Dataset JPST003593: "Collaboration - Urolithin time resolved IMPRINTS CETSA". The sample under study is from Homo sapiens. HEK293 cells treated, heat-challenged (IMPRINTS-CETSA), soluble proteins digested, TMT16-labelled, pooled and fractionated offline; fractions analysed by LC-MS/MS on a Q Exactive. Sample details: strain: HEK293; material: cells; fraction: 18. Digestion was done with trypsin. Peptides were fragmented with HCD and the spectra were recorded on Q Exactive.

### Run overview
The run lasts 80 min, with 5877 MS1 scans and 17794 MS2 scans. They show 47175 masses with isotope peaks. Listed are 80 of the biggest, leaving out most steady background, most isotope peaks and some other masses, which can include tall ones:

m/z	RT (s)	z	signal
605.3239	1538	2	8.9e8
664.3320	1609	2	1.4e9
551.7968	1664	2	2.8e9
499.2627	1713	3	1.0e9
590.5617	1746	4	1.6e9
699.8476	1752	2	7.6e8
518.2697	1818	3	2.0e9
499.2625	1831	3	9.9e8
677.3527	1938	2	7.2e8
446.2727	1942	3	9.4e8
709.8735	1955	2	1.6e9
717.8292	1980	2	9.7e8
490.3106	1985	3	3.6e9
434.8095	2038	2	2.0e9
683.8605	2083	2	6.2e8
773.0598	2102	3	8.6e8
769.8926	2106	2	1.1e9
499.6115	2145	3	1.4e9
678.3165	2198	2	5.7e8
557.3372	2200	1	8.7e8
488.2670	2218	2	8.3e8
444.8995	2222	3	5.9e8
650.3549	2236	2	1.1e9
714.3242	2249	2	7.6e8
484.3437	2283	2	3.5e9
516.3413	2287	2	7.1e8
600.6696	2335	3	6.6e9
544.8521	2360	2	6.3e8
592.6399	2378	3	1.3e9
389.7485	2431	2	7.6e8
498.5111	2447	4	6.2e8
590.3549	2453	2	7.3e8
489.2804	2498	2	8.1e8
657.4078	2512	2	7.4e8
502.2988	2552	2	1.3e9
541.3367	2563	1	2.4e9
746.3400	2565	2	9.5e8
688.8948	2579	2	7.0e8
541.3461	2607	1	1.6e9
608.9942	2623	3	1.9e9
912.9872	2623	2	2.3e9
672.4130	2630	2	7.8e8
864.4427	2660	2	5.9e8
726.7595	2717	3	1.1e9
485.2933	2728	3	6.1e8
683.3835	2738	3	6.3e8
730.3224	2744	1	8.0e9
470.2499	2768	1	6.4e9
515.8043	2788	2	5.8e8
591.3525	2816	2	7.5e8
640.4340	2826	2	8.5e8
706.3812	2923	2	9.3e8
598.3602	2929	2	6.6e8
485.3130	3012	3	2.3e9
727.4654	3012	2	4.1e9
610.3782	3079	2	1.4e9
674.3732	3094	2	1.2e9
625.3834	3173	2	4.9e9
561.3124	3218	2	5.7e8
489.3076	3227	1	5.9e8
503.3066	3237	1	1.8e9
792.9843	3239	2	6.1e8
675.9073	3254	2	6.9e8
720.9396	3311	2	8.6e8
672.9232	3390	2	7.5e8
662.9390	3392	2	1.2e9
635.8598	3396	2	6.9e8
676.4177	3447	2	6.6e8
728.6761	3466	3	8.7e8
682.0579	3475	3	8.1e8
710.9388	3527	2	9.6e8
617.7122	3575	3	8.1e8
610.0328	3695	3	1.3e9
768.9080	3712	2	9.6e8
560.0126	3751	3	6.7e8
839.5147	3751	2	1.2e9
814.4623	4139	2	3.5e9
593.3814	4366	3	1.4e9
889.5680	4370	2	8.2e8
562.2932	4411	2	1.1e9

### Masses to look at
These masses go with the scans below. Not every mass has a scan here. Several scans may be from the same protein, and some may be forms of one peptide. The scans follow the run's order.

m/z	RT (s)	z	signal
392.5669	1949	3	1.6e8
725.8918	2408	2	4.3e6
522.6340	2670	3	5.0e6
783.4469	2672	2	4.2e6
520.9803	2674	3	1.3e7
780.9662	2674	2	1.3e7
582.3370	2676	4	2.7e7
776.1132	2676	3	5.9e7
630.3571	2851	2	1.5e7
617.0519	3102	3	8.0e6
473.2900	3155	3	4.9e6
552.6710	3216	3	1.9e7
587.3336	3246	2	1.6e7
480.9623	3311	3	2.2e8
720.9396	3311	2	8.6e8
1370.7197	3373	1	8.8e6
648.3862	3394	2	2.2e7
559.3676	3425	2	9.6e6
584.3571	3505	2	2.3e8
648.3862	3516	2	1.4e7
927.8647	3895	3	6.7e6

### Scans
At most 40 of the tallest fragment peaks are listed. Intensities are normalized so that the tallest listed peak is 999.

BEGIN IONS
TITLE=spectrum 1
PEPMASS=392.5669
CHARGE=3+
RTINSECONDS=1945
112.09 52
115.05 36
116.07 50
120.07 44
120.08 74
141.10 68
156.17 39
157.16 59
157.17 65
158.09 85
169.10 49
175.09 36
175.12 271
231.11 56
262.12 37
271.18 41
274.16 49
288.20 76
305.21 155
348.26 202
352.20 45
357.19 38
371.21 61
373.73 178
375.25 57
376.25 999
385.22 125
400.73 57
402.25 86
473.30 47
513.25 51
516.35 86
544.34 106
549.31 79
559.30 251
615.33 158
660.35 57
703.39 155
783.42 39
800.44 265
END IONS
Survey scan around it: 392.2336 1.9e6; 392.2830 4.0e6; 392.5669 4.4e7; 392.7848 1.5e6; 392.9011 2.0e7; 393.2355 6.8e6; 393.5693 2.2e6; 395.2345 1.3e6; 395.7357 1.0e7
Peptide matches:
1) (tmtpro)-AAPWASLR, 45%
2) (tmtpro)-APAWASLR, 30%
Two adjacent residues could be the other way round.
Interpreted peaks, assuming the first: y1 (175.12), y2 (288.20), y7 (800.44), y7^2 (400.73), b1 (376.25), b3 (544.34), y1-17 (158.09), y2-17 (271.18), y5-17 (615.33), y7-17 (783.42), a1 (348.26), a3 (516.35), internal AP-28 (141.10), internal AP (169.10), immonium R-17 (112.09), whole tag (305.21)

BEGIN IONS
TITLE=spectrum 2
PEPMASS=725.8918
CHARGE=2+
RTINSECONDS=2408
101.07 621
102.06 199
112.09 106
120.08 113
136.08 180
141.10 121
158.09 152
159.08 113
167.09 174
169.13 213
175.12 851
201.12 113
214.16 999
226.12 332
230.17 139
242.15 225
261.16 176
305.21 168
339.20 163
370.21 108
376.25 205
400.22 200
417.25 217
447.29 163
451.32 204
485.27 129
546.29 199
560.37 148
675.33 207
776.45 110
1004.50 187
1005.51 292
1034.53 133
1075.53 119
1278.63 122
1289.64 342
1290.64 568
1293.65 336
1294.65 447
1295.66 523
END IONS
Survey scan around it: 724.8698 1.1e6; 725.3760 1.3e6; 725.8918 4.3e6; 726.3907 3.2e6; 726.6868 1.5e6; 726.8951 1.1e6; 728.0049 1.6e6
Peptide matches:
1) (tmtpro)-AALSEEELER, 99%
Interpreted peaks: y1 (175.12), y3 (417.25), y4 (546.29), y5 (675.33), y8 (1004.50), y9 (1075.53), b1 (376.25), b2 (447.29), b3 (560.37), b5 (776.45), b7 (1034.53), y1-17 (158.09), y3-17 (400.22), immonium E (102.06), immonium R-17 (112.09), whole tag (305.21)

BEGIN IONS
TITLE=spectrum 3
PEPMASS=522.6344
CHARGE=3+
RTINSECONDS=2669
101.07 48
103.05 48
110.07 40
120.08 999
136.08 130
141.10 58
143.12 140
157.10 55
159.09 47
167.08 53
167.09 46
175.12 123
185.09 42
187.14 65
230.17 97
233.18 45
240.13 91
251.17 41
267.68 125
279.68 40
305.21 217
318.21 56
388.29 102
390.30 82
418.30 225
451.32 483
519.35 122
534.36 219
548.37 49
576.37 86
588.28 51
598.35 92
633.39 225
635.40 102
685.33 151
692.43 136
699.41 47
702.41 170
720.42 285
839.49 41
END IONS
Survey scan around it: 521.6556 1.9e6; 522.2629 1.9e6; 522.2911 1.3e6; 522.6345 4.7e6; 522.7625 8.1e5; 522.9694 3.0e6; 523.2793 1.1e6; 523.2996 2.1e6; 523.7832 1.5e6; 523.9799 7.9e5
Peptide matches:
1) (tmtpro)-LTGGSFTM(ox)K(tmtpro), 99%
Interpreted peaks: y1 (451.32), y2 (598.35), y3 (699.41), b1 (418.30), b2 (519.35), b3 (576.37), b4 (633.39), b5 (720.42), y2-64 (534.36), y3-64 (635.40), b5-18 (702.41), a1 (390.30), a3 (548.37), a5 (692.43), immonium F (120.08), whole tag (305.21)

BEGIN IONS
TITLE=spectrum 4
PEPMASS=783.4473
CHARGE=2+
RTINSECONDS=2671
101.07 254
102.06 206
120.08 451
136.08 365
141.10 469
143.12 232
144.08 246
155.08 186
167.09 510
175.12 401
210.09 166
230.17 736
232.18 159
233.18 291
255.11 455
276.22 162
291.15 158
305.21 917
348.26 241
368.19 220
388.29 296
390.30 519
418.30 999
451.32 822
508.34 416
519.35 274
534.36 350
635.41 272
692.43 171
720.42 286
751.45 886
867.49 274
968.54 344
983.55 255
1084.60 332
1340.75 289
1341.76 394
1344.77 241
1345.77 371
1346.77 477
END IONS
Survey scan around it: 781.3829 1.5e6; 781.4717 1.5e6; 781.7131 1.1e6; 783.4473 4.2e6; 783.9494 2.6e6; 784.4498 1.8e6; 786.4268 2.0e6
The same neutral mass as scan 3, at another charge and at about the same time. Recurring here: scan 3's b1, b2, b5 and y1.
Peptide matches:
1) (tmtpro)-LTGGSFTM(ox)K(tmtpro), 99%
Interpreted peaks: y1 (451.32), b1 (418.30), b2 (519.35), b5 (720.42), b6 (867.49), b7 (968.54), y2-64 (534.36), y3-64 (635.41), y7-64 (983.55), y8-64 (1084.60), a1 (390.30), a5 (692.43), parent-64^2 (751.45), immonium F (120.08), whole tag (305.21)

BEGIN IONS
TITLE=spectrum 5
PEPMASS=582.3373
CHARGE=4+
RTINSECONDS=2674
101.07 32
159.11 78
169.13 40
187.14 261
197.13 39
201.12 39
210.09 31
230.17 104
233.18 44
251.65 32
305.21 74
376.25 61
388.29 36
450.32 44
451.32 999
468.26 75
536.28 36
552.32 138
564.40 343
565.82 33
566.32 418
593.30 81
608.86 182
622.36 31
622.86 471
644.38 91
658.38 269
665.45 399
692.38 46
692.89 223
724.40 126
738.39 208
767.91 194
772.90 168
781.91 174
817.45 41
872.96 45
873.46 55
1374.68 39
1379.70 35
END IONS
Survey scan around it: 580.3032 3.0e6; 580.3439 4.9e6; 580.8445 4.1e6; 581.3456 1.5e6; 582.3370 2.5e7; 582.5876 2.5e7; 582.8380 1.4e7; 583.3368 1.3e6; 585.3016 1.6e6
Peptide matches:
1) (tmtpro)-AC(cam)GVSRPVIAC(cam)SVTIK(tmtpro), 99%
Interpreted peaks: y1 (451.32), y2 (564.40), y3 (665.45), b1 (376.25), b2 (536.28), b3 (593.30), b4 (692.38), b6^2 (468.26), b8^2 (566.32), b9^2 (622.86), b10^2 (658.38), b11^2 (738.39), b12^2 (781.91), b12-18^2 (772.90), b14-18^2 (872.96), b14-17^2 (873.46), internal PV-28 (169.13), internal PV (197.13), internal VT (201.12), whole tag (305.21)

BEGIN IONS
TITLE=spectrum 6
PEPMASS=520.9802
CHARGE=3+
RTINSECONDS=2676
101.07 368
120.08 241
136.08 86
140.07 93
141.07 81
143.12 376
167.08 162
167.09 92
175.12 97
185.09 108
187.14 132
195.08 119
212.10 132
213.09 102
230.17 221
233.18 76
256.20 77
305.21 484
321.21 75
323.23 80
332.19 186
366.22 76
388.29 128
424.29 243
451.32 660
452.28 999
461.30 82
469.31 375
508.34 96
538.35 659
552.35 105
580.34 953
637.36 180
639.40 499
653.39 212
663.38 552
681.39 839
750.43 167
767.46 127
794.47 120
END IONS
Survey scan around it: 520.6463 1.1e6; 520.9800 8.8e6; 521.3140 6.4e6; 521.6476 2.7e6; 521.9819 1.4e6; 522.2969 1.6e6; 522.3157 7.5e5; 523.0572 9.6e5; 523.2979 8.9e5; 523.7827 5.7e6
Peptide matches:
1) (tmtpro)-FQTLQTSK(tmtpro), 99%
Interpreted peaks: y1 (451.32), y2 (538.35), y3 (639.40), y4 (767.46), b1 (452.28), b2 (580.34), b3 (681.39), b4 (794.47), y4-17 (750.43), b3-18 (663.38), a1 (424.29), a2 (552.35), a3 (653.39), immonium Q (101.07), immonium F (120.08), whole tag (305.21)

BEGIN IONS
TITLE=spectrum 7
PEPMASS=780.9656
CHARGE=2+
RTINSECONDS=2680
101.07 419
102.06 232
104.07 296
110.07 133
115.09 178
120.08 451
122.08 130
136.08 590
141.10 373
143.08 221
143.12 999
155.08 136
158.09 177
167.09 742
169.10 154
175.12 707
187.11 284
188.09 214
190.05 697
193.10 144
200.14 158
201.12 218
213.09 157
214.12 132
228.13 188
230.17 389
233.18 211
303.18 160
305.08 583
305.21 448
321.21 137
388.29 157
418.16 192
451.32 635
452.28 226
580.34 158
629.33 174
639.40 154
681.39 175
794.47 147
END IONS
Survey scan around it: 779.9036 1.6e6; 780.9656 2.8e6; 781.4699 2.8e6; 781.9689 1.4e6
Same neutral mass as scan 6, in a different charge state and at about the same time. Shared peaks include scan 6's b1, b2, b3, b4, y1 and y3.
Peptide matches:
1) (tmtpro)-FQTLQTSK(tmtpro), 98%
Interpreted peaks: y1 (451.32), y3 (639.40), b1 (452.28), b2 (580.34), b3 (681.39), b4 (794.47), immonium Q (101.07), immonium F (120.08), whole tag (305.21)

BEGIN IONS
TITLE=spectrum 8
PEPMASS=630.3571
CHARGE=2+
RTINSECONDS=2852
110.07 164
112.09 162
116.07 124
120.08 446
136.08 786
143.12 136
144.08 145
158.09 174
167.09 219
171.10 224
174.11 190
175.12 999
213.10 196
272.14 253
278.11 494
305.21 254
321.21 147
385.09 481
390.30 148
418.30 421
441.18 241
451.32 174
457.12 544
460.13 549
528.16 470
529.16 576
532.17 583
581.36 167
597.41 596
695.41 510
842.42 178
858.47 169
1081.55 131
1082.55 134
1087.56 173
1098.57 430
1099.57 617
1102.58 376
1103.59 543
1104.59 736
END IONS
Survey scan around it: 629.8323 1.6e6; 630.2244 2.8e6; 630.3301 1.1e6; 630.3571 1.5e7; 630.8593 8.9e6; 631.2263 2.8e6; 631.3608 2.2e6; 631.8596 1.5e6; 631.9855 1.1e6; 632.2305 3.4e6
Peptide matches:
1) (tmtpro)-IYNYLNR, 99%
Interpreted peaks: y1 (175.12), y6 (842.42), b1 (418.30), b2 (581.36), b3 (695.41), b4 (858.47), y1-17 (158.09), y2-17 (272.14), a1 (390.30), internal YNY (441.18), immonium R-17 (112.09), immonium Y (136.08), whole tag (305.21)

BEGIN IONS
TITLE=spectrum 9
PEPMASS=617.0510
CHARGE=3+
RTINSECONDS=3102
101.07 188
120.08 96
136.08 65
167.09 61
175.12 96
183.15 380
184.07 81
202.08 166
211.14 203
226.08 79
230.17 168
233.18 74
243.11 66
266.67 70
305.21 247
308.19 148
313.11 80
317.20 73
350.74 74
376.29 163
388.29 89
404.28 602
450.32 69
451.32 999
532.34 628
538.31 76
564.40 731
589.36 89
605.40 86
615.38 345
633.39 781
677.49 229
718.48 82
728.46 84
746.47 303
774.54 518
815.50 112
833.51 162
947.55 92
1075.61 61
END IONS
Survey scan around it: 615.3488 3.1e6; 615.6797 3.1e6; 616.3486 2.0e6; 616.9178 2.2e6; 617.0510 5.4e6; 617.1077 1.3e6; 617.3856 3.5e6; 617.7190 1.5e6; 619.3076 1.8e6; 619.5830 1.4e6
Peptide matches:
1) (tmtpro)-VQTLSNQPLLK(tmtpro), 99%
Interpreted peaks: y1 (451.32), y2 (564.40), y3 (677.49), y4 (774.54), b1 (404.28), b2 (532.34), b3 (633.39), b4 (746.47), b5 (833.51), b6 (947.55), b7 (1075.61), b3-18 (615.38), b4-18 (728.46), b5-18 (815.50), a1 (376.29), a3 (605.40), a4 (718.48), internal PL-28 (183.15), internal SN-18 (184.07), internal SN (202.08), internal PL (211.14), internal NQ (243.11), immonium Q (101.07), whole tag (305.21)

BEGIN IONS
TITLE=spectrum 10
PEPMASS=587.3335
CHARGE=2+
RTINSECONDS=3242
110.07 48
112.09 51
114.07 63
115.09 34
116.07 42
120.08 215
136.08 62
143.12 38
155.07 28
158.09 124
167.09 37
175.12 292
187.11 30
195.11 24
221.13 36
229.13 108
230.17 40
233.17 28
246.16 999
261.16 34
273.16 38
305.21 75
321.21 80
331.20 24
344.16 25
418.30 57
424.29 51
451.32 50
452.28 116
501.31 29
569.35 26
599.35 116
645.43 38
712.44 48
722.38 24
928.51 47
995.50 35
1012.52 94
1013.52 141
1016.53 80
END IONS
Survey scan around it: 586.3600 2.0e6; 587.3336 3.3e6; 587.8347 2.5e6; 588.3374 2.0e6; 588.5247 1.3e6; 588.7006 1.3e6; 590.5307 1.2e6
Peptide matches:
1) (tmtpro)-FFLTDAR, 95%
Interpreted peaks: y1 (175.12), y2 (246.16), y6 (722.38), b1 (452.28), b2 (599.35), b3 (712.44), b5 (928.51), y1-17 (158.09), y2-17 (229.13), y3-17 (344.16), a1 (424.29), internal FL-28 (233.17), internal FL (261.16), immonium R-17 (112.09), immonium F (120.08), whole tag (305.21)

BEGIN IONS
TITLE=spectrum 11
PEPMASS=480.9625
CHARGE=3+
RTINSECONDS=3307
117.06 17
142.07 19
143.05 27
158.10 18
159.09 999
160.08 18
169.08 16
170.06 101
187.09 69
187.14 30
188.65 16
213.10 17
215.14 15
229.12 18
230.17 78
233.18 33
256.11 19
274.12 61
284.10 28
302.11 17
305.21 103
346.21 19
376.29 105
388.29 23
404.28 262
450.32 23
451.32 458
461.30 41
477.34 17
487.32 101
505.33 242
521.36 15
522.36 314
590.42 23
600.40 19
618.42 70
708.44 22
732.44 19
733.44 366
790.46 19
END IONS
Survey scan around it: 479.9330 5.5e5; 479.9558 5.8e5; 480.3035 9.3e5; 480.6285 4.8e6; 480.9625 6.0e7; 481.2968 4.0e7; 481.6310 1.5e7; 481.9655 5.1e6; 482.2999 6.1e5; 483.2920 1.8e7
Peptide matches:
1) (tmtpro)-VTLDWAK(tmtpro), 99%
Interpreted peaks: y1 (451.32), y2 (522.36), y3 (708.44), b1 (404.28), b2 (505.33), b3 (618.42), b4 (733.44), y3-17^2 (346.21), b2-18 (487.32), b3-18 (600.40), a1 (376.29), a2 (477.34), a3 (590.42), internal TL-28 (187.14), internal TL (215.14), internal LD (229.12), internal DW-28 (274.12), internal DW (302.11), immonium W (159.09), whole tag (305.21)

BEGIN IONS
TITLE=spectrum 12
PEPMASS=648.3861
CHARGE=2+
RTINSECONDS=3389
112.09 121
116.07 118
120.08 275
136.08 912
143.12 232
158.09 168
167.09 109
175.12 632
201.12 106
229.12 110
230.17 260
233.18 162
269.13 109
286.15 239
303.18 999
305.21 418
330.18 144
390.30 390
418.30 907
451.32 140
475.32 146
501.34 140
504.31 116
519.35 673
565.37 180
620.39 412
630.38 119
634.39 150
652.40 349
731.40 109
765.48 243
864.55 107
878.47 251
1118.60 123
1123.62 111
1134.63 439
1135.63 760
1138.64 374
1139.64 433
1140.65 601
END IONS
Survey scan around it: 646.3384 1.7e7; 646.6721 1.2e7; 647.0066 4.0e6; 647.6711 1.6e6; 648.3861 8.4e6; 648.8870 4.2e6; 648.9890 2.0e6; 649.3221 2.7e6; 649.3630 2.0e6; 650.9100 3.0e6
Peptide matches:
1) (tmtpro)-IFSIVEQR, 99%
Interpreted peaks: y1 (175.12), y2 (303.18), y6 (731.40), y7 (878.47), b1 (418.30), b2 (565.37), b3 (652.40), b4 (765.48), b5 (864.55), y1-17 (158.09), y2-17 (286.15), b3-18 (634.39), a1 (390.30), internal SI (201.12), internal VE (229.12), immonium R-17 (112.09), immonium F (120.08), whole tag (305.21)

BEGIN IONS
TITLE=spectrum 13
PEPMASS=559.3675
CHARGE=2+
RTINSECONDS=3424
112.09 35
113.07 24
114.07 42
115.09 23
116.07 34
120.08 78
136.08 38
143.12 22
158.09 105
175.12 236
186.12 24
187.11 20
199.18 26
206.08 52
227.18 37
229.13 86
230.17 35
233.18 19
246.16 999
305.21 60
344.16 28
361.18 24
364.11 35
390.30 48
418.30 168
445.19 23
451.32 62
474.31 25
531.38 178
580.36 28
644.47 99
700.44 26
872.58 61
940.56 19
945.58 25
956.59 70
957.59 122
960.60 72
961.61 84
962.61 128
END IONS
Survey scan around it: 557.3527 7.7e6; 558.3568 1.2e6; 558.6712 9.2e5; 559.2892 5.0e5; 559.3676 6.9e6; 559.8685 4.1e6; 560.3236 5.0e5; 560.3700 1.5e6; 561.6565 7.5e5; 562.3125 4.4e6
Peptide matches:
1) (tmtpro)-LLILDAR, 99%
Interpreted peaks: y1 (175.12), y2 (246.16), y3 (361.18), y6 (700.44), b1 (418.30), b2 (531.38), b3 (644.47), b5 (872.58), y1-17 (158.09), y2-17 (229.13), y3-17 (344.16), a1 (390.30), internal LI-28 (199.18), internal LI (227.18), immonium R-17 (112.09), whole tag (305.21)

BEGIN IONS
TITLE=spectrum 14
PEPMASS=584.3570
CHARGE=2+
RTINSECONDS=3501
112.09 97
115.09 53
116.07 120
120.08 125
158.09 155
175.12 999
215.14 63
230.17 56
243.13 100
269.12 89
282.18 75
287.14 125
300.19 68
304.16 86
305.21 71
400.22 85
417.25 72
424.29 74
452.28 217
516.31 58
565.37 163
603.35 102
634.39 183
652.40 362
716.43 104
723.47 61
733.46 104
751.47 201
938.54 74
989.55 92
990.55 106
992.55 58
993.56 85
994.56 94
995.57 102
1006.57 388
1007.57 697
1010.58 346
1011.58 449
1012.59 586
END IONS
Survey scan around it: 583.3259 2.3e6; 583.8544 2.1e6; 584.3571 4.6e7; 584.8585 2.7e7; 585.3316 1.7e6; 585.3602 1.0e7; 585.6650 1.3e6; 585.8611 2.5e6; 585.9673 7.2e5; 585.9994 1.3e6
Peptide matches:
1) (tmtpro)-FLSVLER, 99%
Interpreted peaks: y1 (175.12), y2 (304.16), y3 (417.25), y4 (516.31), y5 (603.35), y6 (716.43), b1 (452.28), b2 (565.37), b3 (652.40), b4 (751.47), y1-17 (158.09), y2-17 (287.14), y3-17 (400.22), b3-18 (634.39), b4-18 (733.46), a1 (424.29), a4 (723.47), internal LE-28 (215.14), internal LE (243.13), internal LSV-18 (282.18), internal LSV (300.19), immonium R-17 (112.09), immonium F (120.08), whole tag (305.21)

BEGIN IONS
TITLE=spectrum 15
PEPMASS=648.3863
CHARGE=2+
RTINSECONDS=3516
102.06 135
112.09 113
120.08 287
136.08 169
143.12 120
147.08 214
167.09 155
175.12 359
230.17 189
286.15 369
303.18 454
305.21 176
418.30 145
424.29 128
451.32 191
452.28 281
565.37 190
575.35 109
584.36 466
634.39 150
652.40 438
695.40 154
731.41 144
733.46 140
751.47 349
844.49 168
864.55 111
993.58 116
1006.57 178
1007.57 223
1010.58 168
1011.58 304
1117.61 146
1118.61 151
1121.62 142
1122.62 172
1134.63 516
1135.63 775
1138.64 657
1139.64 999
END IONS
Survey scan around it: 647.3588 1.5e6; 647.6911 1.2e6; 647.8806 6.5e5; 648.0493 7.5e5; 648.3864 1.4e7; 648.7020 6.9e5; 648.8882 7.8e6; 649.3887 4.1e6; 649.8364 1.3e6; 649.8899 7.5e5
Compared with scan 14, this peptide measures about 128.06 Da heavier. Recurring here: scan 14's b1, b2, b3 and b4. Moved by the same mass: scan 14's y1 to 303.18 (y2 here), y5 to 731.41 (y6 here), y6 to 844.49 (y7 here).
Peptide matches:
1) (tmtpro)-FLSVLERQ, 99%
Interpreted peaks: y1 (147.08), y2 (303.18), y6 (731.41), y7 (844.49), b1 (452.28), b2 (565.37), b3 (652.40), b4 (751.47), b5 (864.55), b7^2 (575.35), y2-17 (286.15), b3-18 (634.39), b4-18 (733.46), a1 (424.29), immonium E (102.06), immonium R-17 (112.09), immonium F (120.08), whole tag (305.21)

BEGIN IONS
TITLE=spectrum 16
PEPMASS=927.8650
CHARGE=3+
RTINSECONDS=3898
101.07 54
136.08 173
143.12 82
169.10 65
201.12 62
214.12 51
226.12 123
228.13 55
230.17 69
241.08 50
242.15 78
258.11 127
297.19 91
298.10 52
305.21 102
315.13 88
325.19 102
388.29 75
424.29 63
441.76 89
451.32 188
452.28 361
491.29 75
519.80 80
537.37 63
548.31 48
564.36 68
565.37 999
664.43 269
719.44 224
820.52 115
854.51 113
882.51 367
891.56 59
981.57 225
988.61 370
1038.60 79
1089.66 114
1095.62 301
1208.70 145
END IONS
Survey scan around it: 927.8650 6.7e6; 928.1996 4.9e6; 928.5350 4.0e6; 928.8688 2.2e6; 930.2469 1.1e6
Peptide matches:
1) (tmtpro)-FLPGYVGGIQEGAVTPAGVVNK(tmtpro), 99%
Interpreted peaks: y1 (451.32), y3 (664.43), y5 (820.52), y6 (891.56), y7 (988.61), y8 (1089.66), b1 (452.28), b2 (565.37), b4 (719.44), b5 (882.51), b6 (981.57), b7 (1038.60), b8 (1095.62), b9 (1208.70), a1 (424.29), a2 (537.37), a5 (854.51), internal PA (169.10), internal VT (201.12), internal VN (214.12), internal PAG (226.12), internal GGI (228.13), internal IQ (242.15), internal QE (258.11), internal QEG (315.13), internal PAGV (325.19), immonium Q (101.07), immonium Y (136.08), whole tag (305.21)

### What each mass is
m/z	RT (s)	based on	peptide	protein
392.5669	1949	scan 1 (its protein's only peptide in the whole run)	(tmtpro)-AAPWASLR (only a guess)	DMAC2, if the peptide is right (rests on one peptide)
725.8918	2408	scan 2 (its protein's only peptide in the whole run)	(tmtpro)-AALSEEELER	EIF4G3 (rests on one peptide)
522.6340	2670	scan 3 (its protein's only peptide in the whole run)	(tmtpro)-LTGGSFTM(ox)K(tmtpro)	PHIP (rests on one peptide)
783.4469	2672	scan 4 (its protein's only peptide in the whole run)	(tmtpro)-LTGGSFTM(ox)K(tmtpro)	PHIP (rests on one peptide)
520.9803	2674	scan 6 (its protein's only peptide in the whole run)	(tmtpro)-FQTLQTSK(tmtpro)	NOL11 (rests on one peptide)
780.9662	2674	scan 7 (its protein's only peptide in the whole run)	(tmtpro)-FQTLQTSK(tmtpro)	NOL11 (rests on one peptide)
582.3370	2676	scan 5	(tmtpro)-AC(cam)GVSRPVIAC(cam)SVTIK(tmtpro)	SNU13
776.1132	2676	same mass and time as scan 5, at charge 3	(tmtpro)-AC(cam)GVSRPVIAC(cam)SVTIK(tmtpro)	SNU13
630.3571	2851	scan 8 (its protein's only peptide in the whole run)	(tmtpro)-IYNYLNR	ZNF451 (rests on one peptide)
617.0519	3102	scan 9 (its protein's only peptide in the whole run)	(tmtpro)-VQTLSNQPLLK(tmtpro)	CCAR2 (rests on one peptide)
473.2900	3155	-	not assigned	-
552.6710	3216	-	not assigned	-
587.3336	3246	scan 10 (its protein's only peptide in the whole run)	(tmtpro)-FFLTDAR	RSL1D1 (rests on one peptide)
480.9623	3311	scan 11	(tmtpro)-VTLDWAK(tmtpro)	NCL
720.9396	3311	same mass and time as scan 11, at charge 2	(tmtpro)-VTLDWAK(tmtpro)	NCL
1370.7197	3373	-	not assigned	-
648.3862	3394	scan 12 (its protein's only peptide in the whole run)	(tmtpro)-IFSIVEQR	HARS1 (rests on one peptide)
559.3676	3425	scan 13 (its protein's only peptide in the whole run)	(tmtpro)-LLILDAR	MTMR3 (or a close relative) (rests on one peptide)
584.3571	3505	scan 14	(tmtpro)-FLSVLER	EPHX1
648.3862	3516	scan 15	(tmtpro)-FLSVLERQ	EPHX1
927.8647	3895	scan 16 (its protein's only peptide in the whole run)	(tmtpro)-FLPGYVGGIQEGAVTPAGVVNK(tmtpro)	DHCR7 (rests on one peptide)

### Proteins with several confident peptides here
- Scans 14 and 15: 2 peptides of Epoxide hydrolase 1 (EPHX1, P07099). These scans cover residues 448-455 of its 455 residues.